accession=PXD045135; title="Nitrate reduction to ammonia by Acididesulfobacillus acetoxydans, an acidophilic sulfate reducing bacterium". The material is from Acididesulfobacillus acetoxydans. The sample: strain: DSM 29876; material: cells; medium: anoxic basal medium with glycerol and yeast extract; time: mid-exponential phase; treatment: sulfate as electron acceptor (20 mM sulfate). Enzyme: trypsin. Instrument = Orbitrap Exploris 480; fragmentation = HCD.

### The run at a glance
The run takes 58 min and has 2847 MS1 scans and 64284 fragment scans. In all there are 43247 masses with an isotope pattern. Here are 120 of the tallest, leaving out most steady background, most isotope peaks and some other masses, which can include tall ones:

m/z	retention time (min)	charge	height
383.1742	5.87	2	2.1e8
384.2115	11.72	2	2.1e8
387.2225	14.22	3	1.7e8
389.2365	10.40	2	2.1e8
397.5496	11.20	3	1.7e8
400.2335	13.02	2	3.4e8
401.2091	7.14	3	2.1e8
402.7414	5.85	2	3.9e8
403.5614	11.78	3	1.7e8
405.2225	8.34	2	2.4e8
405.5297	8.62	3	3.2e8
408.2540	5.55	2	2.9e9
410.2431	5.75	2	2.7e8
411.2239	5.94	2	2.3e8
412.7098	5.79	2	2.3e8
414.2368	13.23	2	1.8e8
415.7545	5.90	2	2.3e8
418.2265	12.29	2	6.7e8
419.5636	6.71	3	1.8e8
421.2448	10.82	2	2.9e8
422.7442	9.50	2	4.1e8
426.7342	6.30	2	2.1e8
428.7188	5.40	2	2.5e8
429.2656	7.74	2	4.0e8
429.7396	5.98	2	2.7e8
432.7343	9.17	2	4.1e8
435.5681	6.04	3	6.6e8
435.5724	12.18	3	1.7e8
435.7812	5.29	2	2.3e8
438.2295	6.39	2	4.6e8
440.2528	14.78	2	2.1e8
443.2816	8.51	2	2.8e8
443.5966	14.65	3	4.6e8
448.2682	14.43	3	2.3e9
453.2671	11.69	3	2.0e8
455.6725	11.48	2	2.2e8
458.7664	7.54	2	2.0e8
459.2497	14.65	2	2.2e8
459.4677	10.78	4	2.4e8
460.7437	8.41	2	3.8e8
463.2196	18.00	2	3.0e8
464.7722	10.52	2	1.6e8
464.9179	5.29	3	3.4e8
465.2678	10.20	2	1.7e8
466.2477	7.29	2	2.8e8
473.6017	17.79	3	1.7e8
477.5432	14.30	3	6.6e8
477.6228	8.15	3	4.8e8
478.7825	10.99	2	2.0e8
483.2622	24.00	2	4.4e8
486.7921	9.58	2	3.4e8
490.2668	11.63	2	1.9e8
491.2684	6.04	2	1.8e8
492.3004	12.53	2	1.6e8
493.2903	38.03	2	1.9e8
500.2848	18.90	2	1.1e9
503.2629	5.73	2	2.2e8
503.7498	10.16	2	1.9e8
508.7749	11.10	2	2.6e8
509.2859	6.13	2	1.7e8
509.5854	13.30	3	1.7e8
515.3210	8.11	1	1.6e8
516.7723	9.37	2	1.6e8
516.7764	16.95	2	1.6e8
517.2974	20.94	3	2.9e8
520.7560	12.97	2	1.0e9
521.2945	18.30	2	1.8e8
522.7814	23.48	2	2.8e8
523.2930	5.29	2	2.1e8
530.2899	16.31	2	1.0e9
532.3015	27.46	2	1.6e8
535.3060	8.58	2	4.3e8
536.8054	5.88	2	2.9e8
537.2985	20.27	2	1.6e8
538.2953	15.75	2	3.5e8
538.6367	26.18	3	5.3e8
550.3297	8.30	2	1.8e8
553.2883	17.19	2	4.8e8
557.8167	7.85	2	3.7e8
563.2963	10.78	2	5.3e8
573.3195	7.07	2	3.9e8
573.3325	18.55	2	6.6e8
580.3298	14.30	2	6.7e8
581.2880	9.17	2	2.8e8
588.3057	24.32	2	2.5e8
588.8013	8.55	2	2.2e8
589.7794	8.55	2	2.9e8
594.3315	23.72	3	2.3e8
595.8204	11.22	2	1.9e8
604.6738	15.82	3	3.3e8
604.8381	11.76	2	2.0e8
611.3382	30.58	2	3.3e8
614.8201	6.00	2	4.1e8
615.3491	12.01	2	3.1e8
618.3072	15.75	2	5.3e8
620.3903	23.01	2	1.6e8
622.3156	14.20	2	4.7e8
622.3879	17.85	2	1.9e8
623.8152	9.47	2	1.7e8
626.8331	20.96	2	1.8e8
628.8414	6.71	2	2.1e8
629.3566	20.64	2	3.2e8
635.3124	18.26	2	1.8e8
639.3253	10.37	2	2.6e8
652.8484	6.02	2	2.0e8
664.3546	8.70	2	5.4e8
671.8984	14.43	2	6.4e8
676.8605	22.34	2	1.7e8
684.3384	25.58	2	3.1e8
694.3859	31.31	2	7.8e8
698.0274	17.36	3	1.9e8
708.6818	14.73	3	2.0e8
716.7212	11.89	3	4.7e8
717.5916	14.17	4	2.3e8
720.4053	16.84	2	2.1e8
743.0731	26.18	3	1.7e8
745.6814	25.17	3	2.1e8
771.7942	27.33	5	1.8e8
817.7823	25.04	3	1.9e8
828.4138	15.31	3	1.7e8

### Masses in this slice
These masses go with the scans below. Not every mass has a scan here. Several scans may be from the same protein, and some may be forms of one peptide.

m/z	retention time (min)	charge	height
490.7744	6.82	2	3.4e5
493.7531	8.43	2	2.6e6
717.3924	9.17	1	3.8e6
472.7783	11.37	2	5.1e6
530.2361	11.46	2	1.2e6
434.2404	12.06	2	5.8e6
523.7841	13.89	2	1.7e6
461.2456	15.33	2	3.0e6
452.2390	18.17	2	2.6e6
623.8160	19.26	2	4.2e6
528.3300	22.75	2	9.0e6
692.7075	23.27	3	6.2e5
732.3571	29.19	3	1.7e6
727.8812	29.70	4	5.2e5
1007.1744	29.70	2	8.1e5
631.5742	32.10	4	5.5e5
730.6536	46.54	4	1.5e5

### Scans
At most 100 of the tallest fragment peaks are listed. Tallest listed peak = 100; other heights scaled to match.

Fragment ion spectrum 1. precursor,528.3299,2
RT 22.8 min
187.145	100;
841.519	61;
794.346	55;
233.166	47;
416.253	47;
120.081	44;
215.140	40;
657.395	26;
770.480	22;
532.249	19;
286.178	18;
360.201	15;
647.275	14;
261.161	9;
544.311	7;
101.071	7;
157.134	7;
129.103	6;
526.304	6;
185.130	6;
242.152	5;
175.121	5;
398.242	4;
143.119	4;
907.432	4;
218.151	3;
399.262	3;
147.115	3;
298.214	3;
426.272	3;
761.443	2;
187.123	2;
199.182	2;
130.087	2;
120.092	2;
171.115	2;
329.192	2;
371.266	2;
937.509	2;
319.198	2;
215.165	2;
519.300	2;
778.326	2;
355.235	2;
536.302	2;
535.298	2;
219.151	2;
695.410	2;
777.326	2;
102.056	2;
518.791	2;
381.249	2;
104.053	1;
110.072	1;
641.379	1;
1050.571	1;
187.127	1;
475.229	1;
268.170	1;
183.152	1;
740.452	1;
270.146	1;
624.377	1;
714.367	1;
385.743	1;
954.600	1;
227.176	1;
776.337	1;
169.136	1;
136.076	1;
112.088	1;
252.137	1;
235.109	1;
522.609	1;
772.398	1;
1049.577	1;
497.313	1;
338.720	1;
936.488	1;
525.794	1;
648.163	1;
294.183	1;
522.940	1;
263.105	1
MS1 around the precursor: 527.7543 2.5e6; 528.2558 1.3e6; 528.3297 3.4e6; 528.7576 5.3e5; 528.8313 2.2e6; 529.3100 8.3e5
Interpreted peaks:
| m/z | ion |
|---|---|
| 147.115 | y1 +K |
| 218.151 | y2 +A |
| 319.198 | y3 +T |
| 416.253 | y4 +P |
| 544.311 | y5 +Q |
| 657.395 | y6 +L |
| 770.480 | y7 +L |
| 385.743 | y7(2+) |
| 841.519 | y8 +A |
| 954.600 | y9 +L |
| 215.140 | b2 +TL |
| 286.178 | b3 +A |
| 399.262 | b4 +L |
| 129.103 | y1-18 |
| 130.087 | y1-17 |
| 398.242 | y4-18 |
| 526.304 | y5-18 |
| 268.170 | b3-18 |
| 381.249 | b4-18 |
| 187.145 | a2 |
| 371.266 | a4 |
| 157.134 | internal LA-28 |
| 185.130 | internal LA |
| 199.182 | internal LL-28 |
| 227.176 | internal LL |
| 242.152 | internal LQ |
| 252.137 | internal PTA-18 |
| 270.146 | internal PTA |
| 298.214 | internal LAL |
| 355.235 | internal LLQ |
| 426.272 | internal ALLQ |
| 101.071 | Imm-Q |
Hits:
1) TLALLQPTAK: high
Source protein: DUF5320 domain-containing protein (DEACI_1465, A0A8S0WNX9)
Probably co-isolated: FIFDGDGQR/2 at m/z 527.76, with y1 175.121, b2 261.161, y3 360.201, y4 475.229, y5 532.249, y6 647.275, y7 794.346, y8 907.432

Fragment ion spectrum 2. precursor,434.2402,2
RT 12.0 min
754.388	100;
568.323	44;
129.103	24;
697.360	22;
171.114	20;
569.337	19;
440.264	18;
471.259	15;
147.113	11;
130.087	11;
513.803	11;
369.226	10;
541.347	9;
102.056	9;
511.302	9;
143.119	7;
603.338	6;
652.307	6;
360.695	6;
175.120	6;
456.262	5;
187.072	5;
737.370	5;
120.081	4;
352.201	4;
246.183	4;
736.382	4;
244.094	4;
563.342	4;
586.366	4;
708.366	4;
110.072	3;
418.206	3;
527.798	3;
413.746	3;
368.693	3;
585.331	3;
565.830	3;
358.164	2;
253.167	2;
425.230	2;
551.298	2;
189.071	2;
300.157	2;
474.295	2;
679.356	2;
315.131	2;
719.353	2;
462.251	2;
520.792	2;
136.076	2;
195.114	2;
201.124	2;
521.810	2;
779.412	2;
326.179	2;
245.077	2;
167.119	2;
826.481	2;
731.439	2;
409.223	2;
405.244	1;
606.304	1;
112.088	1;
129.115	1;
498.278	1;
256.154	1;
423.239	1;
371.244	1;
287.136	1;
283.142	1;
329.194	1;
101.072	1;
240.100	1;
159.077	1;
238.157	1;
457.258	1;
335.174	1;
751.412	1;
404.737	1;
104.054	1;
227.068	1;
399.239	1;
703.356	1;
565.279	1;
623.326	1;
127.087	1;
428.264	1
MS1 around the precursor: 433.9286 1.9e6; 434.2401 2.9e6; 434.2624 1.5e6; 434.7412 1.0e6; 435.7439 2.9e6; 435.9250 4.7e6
Interpreted peaks: none
Hits: unknown

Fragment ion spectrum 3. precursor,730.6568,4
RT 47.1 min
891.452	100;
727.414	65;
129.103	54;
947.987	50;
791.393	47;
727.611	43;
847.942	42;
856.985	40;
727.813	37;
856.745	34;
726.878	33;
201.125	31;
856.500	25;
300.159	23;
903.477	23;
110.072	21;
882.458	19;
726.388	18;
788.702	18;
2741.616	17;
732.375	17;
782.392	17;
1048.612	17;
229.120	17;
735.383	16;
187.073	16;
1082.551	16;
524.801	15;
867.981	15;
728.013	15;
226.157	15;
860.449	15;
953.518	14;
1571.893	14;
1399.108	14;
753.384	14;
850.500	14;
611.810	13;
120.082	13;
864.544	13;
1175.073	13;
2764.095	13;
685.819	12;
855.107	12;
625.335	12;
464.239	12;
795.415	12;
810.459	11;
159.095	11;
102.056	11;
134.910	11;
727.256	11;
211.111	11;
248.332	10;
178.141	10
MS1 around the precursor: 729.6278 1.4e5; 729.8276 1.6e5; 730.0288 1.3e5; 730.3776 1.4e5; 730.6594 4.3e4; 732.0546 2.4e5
Interpreted peaks: none
Hits: no reliable match

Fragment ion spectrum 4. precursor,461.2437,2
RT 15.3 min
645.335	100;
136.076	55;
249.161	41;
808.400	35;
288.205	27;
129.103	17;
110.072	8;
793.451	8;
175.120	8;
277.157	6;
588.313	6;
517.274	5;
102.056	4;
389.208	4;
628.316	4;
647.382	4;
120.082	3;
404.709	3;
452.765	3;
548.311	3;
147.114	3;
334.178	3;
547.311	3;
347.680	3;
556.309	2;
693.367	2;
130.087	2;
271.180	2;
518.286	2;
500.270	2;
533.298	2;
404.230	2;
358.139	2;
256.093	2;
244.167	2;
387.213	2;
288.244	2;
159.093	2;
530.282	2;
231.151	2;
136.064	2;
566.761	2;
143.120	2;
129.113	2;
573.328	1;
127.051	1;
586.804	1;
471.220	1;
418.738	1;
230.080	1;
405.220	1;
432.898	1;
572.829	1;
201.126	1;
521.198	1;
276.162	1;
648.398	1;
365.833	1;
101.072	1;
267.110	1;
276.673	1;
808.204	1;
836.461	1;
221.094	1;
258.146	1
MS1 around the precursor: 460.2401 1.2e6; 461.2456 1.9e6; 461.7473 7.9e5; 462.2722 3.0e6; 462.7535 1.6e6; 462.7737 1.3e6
Interpreted peaks:
| m/z | ion |
|---|---|
| 175.120 | y1 +R |
| 288.205 | y2 +L |
| 517.274 | y4 +ND |
| 588.313 | y5 +A |
| 645.335 | y6 +G |
| 808.400 | y7 +Y |
| 277.157 | b2 +LY |
| 334.178 | b3 +G |
| 271.180 | y2-17 |
| 249.161 | a2 |
| 221.094 | internal YG |
| 230.080 | internal ND |
| 358.139 | internal GAND |
| 129.113 | Imm-R |
| 136.076 | Imm-Y |
Hits:
1) LYGANDLR: high
Source protein: Alcohol dehydrogenase GroES-like domain protein (DEACI_1493, A0A8S0X4K0)

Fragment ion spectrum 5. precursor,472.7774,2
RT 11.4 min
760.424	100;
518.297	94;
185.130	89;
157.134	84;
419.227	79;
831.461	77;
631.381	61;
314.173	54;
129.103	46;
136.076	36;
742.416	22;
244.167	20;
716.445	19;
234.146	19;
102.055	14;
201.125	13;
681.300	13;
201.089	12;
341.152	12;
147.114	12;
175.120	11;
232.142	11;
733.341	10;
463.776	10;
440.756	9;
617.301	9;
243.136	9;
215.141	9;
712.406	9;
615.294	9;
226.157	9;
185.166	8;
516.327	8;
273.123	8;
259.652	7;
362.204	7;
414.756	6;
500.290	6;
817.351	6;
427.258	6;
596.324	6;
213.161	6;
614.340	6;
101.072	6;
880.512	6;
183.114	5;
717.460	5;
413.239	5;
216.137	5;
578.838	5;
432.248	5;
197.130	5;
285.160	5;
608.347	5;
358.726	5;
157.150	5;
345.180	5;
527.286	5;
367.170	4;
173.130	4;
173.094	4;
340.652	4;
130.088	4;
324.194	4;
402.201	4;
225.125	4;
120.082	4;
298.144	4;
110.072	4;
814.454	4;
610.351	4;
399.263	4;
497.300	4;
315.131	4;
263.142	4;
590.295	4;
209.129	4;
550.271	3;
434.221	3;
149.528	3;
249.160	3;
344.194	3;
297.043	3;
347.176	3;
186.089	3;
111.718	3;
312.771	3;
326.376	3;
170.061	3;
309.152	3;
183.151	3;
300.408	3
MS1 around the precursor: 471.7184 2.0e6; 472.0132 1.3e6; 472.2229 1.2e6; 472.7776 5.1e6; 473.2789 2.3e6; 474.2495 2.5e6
Interpreted peaks:
| m/z | ion |
|---|---|
| 147.114 | y1 +K |
| 234.146 | y2 +S |
| 362.204 | y3 +Q |
| 419.227 | y4 +G |
| 518.297 | y5 +V |
| 259.652 | y5(2+) |
| 631.381 | y6 +I |
| 760.424 | y7 +E |
| 831.461 | y8 +A |
| 185.130 | b2 +LA |
| 314.173 | b3 +E |
| 427.258 | b4 +I |
| 129.103 | y1-18 |
| 130.088 | y1-17 |
| 216.137 | y2-18 |
| 344.194 | y3-18 |
| 345.180 | y3-17 |
| 402.201 | y4-17 |
| 500.290 | y5-18 |
| 742.416 | y7-18 |
| 157.134 | a2 |
| 399.263 | a4 |
| 463.776 | precursor-18(2+) |
| 173.094 | internal AE-28 |
| 185.166 | internal IV-28 |
| 186.089 | internal GQ |
| 201.089 | internal AE |
| 213.161 | internal IV |
| 215.141 | internal EI-28 |
| 225.125 | internal EI-18 |
| 243.136 | internal EI |
| 273.123 | internal GQS |
| 285.160 | internal VGQ |
| 413.239 | internal AEIV |
| 101.072 | Imm-Q |
| 102.055 | Imm-E |
Hits:
1) LAEIVGQSK: high
Source protein: Alcohol dehydrogenase GroES-like domain protein (DEACI_1493, A0A8S0X4K0)

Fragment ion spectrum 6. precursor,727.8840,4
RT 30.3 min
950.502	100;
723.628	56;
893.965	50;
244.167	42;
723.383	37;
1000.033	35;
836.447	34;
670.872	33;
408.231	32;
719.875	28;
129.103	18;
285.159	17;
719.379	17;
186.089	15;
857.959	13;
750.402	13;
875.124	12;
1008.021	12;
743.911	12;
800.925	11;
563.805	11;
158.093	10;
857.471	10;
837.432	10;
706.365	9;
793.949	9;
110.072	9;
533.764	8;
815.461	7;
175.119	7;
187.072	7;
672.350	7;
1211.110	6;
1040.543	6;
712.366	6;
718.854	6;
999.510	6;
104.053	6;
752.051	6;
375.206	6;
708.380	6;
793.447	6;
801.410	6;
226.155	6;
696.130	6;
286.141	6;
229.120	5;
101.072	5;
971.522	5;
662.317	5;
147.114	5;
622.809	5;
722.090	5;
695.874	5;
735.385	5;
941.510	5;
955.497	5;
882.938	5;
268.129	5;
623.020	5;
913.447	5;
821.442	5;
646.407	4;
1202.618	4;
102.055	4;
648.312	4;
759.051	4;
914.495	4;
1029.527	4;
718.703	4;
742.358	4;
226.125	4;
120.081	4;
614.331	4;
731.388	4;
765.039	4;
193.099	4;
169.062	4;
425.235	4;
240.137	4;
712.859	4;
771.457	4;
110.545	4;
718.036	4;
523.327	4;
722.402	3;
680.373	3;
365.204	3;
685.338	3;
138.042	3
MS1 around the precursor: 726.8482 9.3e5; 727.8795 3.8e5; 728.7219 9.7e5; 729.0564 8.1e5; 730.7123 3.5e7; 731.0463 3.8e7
Interpreted peaks:
| m/z | ion |
|---|---|
| 147.114 | y1 +K |
| 244.167 | y2 +P |
| 375.206 | y3 +M |
| 743.911 | y14(2+) |
| 793.447 | y15(2+) +V |
| 857.471 | y17(2+) +GA |
| 1008.021 | y20(2+) +GDE |
| 672.350 | y20(3+) |
| 718.036 | y21(3+) +H |
| 837.432 | y24(3+) +KET |
| 875.124 | y25(3+) +I |
| 187.072 | b2 +EG |
| 286.141 | b3 +V |
| 533.764 | b10(2+) |
| 662.317 | b13(2+) +EGA |
| 1211.110 | b24(2+) |
| 129.103 | y1-18 |
| 226.155 | y2-18 |
| 670.872 | y12-18(2+) |
| 999.510 | y20-17(2+) |
| 169.062 | b2-18 |
| 268.129 | b3-18 |
| 102.055 | a1 |
| 723.383 | precursor-18(4+) |
| 723.628 | precursor-17(4+) |
| 101.072 | Imm-Q |
| 104.053 | Imm-M |
| 110.072 | Imm-H |
| 793.949 | y15(2+) 13C |
Hits:
1) EGVIKETHGDEGAVAGATREALTQIMPK: high
Source protein: Hut operon positive regulatory protein (DEACI_2584, A0A8S0W3V9)

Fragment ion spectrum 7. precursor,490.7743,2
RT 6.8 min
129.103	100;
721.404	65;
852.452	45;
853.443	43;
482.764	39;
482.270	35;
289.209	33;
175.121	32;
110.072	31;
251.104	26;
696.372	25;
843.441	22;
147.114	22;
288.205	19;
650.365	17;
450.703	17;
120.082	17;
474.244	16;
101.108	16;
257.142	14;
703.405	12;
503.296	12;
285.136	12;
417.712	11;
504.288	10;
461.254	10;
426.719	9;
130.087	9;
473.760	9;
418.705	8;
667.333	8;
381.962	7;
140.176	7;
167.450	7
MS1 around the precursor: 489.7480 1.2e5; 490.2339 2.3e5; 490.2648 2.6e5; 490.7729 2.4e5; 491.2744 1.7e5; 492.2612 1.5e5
Interpreted peaks:
| m/z | ion |
|---|---|
| 175.121 | y1 +R |
| 503.296 | y4 +KAE |
| 650.365 | y5 +F |
| 721.404 | y6 +A |
| 852.452 | y7 +M |
| 426.719 | y7(2+) |
| 703.405 | y6-18 |
| 417.712 | y7-18(2+) |
| 101.108 | a1 |
| 482.270 | precursor-17(2+) |
| 120.082 | Imm-F |
Hits:
1) KMAFKAER: high
Source protein: 3-aminobutyryl-CoA ammonia lyase (DEACI_2075, A0A8S0W826)

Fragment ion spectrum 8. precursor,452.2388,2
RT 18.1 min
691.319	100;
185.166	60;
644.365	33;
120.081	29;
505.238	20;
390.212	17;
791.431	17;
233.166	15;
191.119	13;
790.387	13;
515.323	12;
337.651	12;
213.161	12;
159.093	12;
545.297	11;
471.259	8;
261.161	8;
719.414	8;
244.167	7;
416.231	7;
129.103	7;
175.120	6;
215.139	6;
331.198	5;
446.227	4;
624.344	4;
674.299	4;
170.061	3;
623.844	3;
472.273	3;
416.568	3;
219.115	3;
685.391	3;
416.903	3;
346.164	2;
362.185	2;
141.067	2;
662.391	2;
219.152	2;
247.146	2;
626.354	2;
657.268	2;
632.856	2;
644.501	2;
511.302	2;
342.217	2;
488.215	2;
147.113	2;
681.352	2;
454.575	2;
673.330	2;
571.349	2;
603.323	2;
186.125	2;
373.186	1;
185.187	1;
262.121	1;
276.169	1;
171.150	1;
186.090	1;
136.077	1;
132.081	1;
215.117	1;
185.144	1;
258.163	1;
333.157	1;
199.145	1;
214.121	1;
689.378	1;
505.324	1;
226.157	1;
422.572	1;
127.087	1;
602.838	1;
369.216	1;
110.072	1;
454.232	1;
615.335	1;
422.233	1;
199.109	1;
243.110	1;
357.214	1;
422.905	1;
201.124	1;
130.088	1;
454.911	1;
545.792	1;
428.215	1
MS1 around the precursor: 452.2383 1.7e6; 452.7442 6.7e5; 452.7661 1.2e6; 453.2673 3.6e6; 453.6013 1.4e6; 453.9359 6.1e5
Interpreted peaks:
| m/z | ion |
|---|---|
| 175.120 | y1 +R |
| 276.169 | y2 +T |
| 390.212 | y3 +N |
| 505.238 | y4 +D |
| 691.319 | y5 +W |
| 346.164 | y5(2+) |
| 790.387 | y6 +V |
| 213.161 | b2 +LV |
| 373.186 | y3-17 |
| 488.215 | y4-17 |
| 674.299 | y5-17 |
| 337.651 | y5-17(2+) |
| 185.166 | a2 |
| 159.093 | Imm-W |
Hits:
1) LVWDNTR: high
Source protein: Exonuclease SbcCD, C subunit (DEACI_0471, A0A8S0X548)
Probably co-isolated: GGAGFPTGLK/2 at m/z 452.75, with y1 147.113, b3 186.090, b4 243.110, y5 515.323, y6 662.391, y7 719.414

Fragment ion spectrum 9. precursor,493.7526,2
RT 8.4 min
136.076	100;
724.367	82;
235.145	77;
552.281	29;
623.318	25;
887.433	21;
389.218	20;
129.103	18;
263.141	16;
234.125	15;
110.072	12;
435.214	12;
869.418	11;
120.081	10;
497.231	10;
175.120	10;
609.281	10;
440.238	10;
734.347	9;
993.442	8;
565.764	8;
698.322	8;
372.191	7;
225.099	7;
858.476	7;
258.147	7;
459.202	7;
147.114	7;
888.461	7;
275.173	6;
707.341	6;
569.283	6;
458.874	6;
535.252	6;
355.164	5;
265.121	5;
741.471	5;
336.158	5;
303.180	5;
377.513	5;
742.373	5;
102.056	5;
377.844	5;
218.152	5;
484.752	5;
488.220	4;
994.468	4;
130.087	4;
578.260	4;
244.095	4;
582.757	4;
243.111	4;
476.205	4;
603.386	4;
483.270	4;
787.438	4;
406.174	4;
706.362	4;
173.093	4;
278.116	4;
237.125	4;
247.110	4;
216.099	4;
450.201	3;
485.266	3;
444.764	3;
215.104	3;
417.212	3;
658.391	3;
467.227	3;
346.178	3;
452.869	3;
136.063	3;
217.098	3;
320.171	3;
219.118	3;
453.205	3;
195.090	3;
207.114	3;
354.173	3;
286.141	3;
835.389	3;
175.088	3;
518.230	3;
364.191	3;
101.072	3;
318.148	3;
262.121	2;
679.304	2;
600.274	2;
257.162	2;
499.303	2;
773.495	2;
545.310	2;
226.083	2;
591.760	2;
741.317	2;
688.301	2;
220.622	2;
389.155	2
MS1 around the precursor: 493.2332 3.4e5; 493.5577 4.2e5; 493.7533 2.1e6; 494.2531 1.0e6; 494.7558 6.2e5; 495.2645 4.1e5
Interpreted peaks:
| m/z | ion |
|---|---|
| 147.114 | y1 +K |
| 275.173 | y2 +Q |
| 389.218 | y3 +N |
| 552.281 | y4 +Y |
| 623.318 | y5 +A |
| 724.367 | y6 +T |
| 887.433 | y7 +Y |
| 263.141 | b2 +VY |
| 364.191 | b3 +T |
| 129.103 | y1-18 |
| 130.087 | y1-17 |
| 257.162 | y2-18 |
| 258.147 | y2-17 |
| 372.191 | y3-17 |
| 535.252 | y4-17 |
| 706.362 | y6-18 |
| 707.341 | y6-17 |
| 354.173 | y6-17(2+) |
| 869.418 | y7-18 |
| 435.214 | y7-18(2+) |
| 346.178 | b3-18 |
| 417.212 | b4-18 |
| 235.145 | a2 |
| 484.752 | precursor-18(2+) |
| 173.093 | internal TA |
| 237.125 | internal YT-28 |
| 243.111 | internal NQ |
| 247.110 | internal YT-18 |
| 265.121 | internal YT |
| 278.116 | internal YN |
| 318.148 | internal YTA-18 |
| 336.158 | internal YTA |
| 406.174 | internal YNQ |
| 450.201 | internal TAYN |
| 101.072 | Imm-Q |
| 136.076 | Imm-Y |
Hits:
1) VYTAYNQK: high
Source protein: Exonuclease SbcCD, C subunit (DEACI_0471, A0A8S0X548)

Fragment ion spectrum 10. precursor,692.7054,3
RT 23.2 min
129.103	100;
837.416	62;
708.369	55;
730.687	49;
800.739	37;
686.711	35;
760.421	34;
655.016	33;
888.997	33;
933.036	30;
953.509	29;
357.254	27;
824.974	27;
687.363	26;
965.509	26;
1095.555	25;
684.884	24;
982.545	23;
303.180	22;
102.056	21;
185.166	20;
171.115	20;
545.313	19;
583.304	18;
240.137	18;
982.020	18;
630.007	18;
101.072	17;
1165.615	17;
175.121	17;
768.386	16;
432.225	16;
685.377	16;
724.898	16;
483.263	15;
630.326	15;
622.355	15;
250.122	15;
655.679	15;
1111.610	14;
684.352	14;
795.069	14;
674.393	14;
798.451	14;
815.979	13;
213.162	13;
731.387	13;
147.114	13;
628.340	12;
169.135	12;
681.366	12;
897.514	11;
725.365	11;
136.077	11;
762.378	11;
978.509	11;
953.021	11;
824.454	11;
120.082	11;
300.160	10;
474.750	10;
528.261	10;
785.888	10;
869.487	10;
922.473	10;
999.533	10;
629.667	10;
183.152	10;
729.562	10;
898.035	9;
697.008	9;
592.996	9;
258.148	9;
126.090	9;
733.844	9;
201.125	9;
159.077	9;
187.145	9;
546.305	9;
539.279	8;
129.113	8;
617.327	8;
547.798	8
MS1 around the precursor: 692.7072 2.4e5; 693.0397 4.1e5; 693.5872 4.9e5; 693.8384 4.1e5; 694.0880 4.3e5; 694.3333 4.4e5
Interpreted peaks:
| m/z | ion |
|---|---|
| 175.121 | y1 +R |
| 303.180 | y2 +Q |
| 432.225 | y3 +E |
| 545.313 | y4 +L |
| 708.369 | y5 +Y |
| 837.416 | y6 +E |
| 965.509 | y7 +K |
| 483.263 | y7(2+) |
| 1165.615 | y9 +AE |
| 583.304 | y9(2+) |
| 724.898 | y12(2+) +GLL |
| 760.421 | y13(2+) +A |
| 824.454 | y14(2+) +K |
| 888.997 | y15(2+) +E |
| 592.996 | y15(3+) |
| 953.509 | y16(2+) +E |
| 982.020 | y17(2+) +G |
| 655.016 | y17(3+) |
| 171.115 | b2 +LG |
| 300.160 | b3 +E |
| 628.340 | b6 +EKA |
| 798.451 | b8 +GL |
| 982.545 | b10 +LA |
| 1111.610 | b11 +E |
| 684.884 | b13(2+) +KE |
| 474.750 | y7-17(2+) |
| 539.279 | b5-18 |
| 547.798 | b11-17(2+) |
| 686.711 | precursor-18(3+) |
| 101.072 | Imm-Q |
| 102.056 | Imm-E |
| 136.077 | Imm-Y |
Hits:
1) LGEEKAGLLAEKEYLEQR: high
Source protein: Exonuclease SbcCD, C subunit (DEACI_0471, A0A8S0X548)

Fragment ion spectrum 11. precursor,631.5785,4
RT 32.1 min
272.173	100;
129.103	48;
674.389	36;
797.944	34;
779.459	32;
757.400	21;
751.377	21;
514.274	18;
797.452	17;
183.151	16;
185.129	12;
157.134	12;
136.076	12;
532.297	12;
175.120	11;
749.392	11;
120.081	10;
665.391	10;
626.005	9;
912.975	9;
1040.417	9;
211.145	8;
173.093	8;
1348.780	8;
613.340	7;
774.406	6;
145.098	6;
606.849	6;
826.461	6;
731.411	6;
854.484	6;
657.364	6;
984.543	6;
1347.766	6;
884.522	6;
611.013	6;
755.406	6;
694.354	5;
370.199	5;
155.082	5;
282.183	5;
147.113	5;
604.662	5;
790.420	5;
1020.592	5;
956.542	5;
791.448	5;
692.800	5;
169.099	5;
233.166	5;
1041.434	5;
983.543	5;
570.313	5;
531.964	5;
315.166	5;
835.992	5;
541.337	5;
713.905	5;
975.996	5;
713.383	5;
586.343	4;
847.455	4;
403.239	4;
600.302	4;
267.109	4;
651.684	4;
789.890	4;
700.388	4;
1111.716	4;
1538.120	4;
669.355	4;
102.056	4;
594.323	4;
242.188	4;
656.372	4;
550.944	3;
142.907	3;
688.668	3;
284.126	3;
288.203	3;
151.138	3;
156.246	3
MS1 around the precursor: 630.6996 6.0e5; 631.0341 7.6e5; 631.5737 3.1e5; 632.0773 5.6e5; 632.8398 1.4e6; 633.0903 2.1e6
Interpreted peaks:
| m/z | ion |
|---|---|
| 175.120 | y1 +R |
| 272.173 | y2 +P |
| 173.093 | b2 +TA |
| 1040.417 | b9 |
| 692.800 | b12(2+) +TKD |
| 751.377 | b20(3+) |
| 155.082 | b2-18 |
| 284.126 | b3-18 |
| 145.098 | a2 |
| 315.166 | internal KAD |
| 102.056 | Imm-E |
Hits:
1) TAEHEDELDTKDLVDLLKADPR: low
Source protein: Exonuclease SbcCD, C subunit (DEACI_0471, A0A8S0X548), if the peptide is right

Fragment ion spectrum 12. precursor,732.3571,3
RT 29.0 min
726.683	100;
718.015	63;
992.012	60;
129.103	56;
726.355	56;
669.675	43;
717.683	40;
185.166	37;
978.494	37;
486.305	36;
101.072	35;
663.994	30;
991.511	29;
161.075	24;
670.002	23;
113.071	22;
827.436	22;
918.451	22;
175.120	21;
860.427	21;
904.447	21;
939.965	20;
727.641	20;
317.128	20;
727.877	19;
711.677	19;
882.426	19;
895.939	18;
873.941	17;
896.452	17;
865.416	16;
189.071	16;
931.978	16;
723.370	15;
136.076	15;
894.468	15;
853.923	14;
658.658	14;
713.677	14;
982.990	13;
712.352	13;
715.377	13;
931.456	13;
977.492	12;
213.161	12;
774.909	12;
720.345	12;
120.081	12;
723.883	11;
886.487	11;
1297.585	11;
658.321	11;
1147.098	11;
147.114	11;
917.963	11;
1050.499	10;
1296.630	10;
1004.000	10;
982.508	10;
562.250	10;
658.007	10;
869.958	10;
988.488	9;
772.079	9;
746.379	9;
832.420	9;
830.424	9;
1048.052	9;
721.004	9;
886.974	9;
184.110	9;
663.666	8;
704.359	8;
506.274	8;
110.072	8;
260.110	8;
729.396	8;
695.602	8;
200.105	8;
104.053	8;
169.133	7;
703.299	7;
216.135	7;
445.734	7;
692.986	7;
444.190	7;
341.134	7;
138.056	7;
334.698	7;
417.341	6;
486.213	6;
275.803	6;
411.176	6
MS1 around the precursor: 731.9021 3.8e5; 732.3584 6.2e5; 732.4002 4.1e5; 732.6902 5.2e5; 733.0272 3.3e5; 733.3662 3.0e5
Interpreted peaks: none
Hits: no confident match

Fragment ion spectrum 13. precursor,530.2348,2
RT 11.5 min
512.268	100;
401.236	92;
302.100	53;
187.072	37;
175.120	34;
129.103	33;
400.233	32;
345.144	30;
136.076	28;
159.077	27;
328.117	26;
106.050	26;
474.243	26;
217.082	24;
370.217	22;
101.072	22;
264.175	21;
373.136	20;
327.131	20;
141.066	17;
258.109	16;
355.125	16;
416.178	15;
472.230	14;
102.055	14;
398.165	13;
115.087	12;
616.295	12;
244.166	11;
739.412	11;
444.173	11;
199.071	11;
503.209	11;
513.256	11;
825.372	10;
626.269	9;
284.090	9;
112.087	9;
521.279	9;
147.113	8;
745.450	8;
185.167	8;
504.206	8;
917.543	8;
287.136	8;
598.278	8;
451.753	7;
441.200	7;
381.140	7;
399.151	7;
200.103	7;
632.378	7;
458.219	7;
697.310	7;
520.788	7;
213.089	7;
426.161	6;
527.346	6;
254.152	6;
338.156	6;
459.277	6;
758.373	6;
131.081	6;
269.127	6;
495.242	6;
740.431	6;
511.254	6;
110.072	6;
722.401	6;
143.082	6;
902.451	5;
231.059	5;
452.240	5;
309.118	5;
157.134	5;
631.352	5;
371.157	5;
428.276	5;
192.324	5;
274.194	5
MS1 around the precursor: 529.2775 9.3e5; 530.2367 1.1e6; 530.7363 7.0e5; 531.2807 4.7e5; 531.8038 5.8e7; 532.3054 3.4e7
Interpreted peaks:
| m/z | ion |
|---|---|
| 106.050 | y1 +S |
| 217.082 | y2 +E[Dehydrated] |
| 345.144 | y3 +Q |
| 416.178 | y4 +A |
| 503.209 | y5 +S |
| 616.295 | y6 +L |
| 758.373 | y8 +AA |
| 187.072 | b2 +AD |
| 302.100 | b3 +D |
| 373.136 | b4 +A |
| 444.173 | b5 +A |
| 199.071 | y2-18 |
| 327.131 | y3-18 |
| 328.117 | y3-17 |
| 398.165 | y4-18 |
| 399.151 | y4-17 |
| 598.278 | y6-18 |
| 284.090 | b3-18 |
| 355.125 | b4-18 |
| 426.161 | b5-18 |
| 697.310 | b8-18 |
| 825.372 | b9-18 |
| 159.077 | a2 |
| 258.109 | internal DAA |
| 269.127 | internal SAQ-18 |
| 287.136 | internal SAQ |
| 101.072 | Imm-Q |
Hits:
1) ADDAALSAQE[Dehydrated]S: medium
2) ADDAALSAQES[Dehydrated]: very low
Source protein: DUF5320 domain-containing protein (DEACI_1465, A0A8S0WNX9)

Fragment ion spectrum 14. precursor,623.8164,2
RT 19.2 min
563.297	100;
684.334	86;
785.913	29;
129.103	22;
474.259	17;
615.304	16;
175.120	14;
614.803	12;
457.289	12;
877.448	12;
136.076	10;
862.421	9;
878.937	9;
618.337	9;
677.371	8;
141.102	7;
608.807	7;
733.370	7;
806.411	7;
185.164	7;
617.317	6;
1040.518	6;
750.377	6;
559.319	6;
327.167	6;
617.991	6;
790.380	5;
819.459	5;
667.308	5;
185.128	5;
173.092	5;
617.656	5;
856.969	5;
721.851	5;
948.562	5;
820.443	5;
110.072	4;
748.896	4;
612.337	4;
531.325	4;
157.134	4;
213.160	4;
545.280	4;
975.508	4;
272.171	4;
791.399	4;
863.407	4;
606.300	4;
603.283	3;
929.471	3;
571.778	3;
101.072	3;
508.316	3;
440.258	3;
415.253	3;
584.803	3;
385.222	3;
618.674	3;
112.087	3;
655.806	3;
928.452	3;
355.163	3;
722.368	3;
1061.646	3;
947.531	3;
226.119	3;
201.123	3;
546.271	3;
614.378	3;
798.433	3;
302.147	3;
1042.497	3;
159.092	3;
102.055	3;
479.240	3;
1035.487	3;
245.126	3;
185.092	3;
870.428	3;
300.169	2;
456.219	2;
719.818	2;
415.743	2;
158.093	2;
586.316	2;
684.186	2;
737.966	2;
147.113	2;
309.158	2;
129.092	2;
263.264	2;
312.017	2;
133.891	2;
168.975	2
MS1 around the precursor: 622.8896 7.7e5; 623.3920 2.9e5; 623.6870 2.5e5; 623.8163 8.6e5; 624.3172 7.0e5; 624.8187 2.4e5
Interpreted peaks:
| m/z | ion |
|---|---|
| 175.120 | y1 +R |
| 563.297 | y5 |
| 791.399 | y7 +LD |
| 474.259 | y8(2+) +R |
| 185.092 | b2 +SP |
| 456.219 | b4 +DR |
| 684.334 | b6 +LD |
| 928.452 | b8 +PF |
| 158.093 | y1-17 |
| 245.126 | y2-17 |
| 302.147 | y3-17 |
| 545.280 | y5-18 |
| 546.271 | y5-17 |
| 571.778 | y10-17(2+) |
| 667.308 | b6-17 |
| 614.803 | precursor-18(2+) |
| 615.304 | precursor-17(2+) |
| 385.222 | internal DRL |
| 112.087 | Imm-R-17 |
Hits:
1) SPDRLDPFGSR: high
Source protein: Exonuclease SbcCD, C subunit (DEACI_0471, A0A8S0X548)

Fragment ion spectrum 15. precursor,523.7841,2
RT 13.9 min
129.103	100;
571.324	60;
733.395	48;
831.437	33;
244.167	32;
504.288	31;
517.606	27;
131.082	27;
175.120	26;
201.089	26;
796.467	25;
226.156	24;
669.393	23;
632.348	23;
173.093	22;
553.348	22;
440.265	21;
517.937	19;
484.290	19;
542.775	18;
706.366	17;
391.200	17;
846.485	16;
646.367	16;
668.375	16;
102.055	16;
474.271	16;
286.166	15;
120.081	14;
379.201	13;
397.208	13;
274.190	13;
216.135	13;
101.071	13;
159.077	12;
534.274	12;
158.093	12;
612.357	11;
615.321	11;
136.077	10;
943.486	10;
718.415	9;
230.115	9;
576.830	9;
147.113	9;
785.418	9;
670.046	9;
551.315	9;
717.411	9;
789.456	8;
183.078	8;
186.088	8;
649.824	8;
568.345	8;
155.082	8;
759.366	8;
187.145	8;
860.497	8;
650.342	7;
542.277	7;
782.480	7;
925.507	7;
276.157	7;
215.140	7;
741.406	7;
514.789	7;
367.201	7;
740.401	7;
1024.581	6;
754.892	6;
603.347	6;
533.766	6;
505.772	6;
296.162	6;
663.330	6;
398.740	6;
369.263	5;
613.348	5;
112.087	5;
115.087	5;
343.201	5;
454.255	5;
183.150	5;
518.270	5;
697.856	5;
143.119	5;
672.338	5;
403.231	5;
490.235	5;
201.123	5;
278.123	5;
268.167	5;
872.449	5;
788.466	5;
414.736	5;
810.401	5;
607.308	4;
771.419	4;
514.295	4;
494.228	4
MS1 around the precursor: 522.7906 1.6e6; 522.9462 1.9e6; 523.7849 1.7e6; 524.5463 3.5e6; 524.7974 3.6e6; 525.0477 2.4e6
Interpreted peaks:
| m/z | ion |
|---|---|
| 147.113 | y1 +K |
| 244.167 | y2 +P |
| 391.200 | y3 +M[Oxidation] |
| 504.288 | y4 +I |
| 632.348 | y5 +Q |
| 733.395 | y6 +T |
| 367.201 | y6(2+) |
| 846.485 | y7 +L |
| 201.089 | b2 +EA |
| 129.103 | y1-18 |
| 226.156 | y2-18 |
| 568.345 | y5-64 |
| 615.321 | y5-17 |
| 669.393 | y6-64 |
| 782.480 | y7-64 |
| 414.736 | y7-18(2+) |
| 183.078 | b2-18 |
| 296.162 | b3-18 |
| 397.208 | b4-18 |
| 102.055 | a1 |
| 173.093 | a2 |
| 343.201 | internal LTQ |
| 490.235 | internal TQIM[Oxidation] |
| 101.071 | Imm-Q |
Hits:
1) EALTQIM[Oxidation]PK: high
Source protein: Hut operon positive regulatory protein (DEACI_2584, A0A8S0W3V9)
Probably co-isolated: SAEVRESIAKVEPKPAEVR/4 at m/z 524.55, with b2 159.077, y1 175.120, y2 274.190, y3 403.231, y4 474.271, y5 571.324, b6 672.338, b7 759.366, y7 796.467, b8 872.449, b9 943.486, y9 1024.581

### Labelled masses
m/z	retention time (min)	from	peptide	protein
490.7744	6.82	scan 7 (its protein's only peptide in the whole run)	KMAFKAER	3-aminobutyryl-CoA ammonia lyase (A0A8S0W826) (rests on one peptide)
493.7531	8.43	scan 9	VYTAYNQK	Exonuclease SbcCD, C subunit (A0A8S0X548)
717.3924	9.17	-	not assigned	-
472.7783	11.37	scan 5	LAEIVGQSK	Alcohol dehydrogenase GroES-like domain protein (A0A8S0X4K0)
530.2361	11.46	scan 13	ADDAALSAQE[Dehydrated]S (site uncertain)	DUF5320 domain-containing protein (A0A8S0WNX9)
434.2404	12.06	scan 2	not assigned	-
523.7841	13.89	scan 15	EALTQIM[Oxidation]PK	Hut operon positive regulatory protein (A0A8S0W3V9)
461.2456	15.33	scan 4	LYGANDLR	Alcohol dehydrogenase GroES-like domain protein (A0A8S0X4K0)
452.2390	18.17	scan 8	LVWDNTR	Exonuclease SbcCD, C subunit (A0A8S0X548)
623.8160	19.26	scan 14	SPDRLDPFGSR	Exonuclease SbcCD, C subunit (A0A8S0X548)
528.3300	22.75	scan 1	TLALLQPTAK	DUF5320 domain-containing protein (A0A8S0WNX9)
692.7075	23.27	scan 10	LGEEKAGLLAEKEYLEQR	Exonuclease SbcCD, C subunit (A0A8S0X548)
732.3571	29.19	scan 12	not assigned	-
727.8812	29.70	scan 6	EGVIKETHGDEGAVAGATREALTQIMPK	Hut operon positive regulatory protein (A0A8S0W3V9)
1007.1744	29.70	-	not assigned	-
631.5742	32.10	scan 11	TAEHEDELDTKDLVDLLKADPR (uncertain)	Exonuclease SbcCD, C subunit (A0A8S0X548), if the peptide is right
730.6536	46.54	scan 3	not assigned	-

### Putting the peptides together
- Scans 1 and 13: 2 peptides of DUF5320 domain-containing protein (DEACI_1465, A0A8S0WNX9). These scans cover residues 73-93 of its 93 residues.
- Scans 4 and 5: 2 peptides of Alcohol dehydrogenase GroES-like domain protein (DEACI_1493, A0A8S0X4K0). These scans cover residues 8-15 and 394-402 of its 418 residues.
- Scans 6 and 15: 2 peptides of Hut operon positive regulatory protein (DEACI_2584, A0A8S0W3V9). These scans cover residues 65-92 of its 141 residues.
- Scans 8, 9, 10 and 14: 4 peptides of Exonuclease SbcCD, C subunit (DEACI_0471, A0A8S0X548). These scans cover residues 57-67, 264-271, 471-477 and 768-785 of its 1453 residues. Scan 11 may belong here too.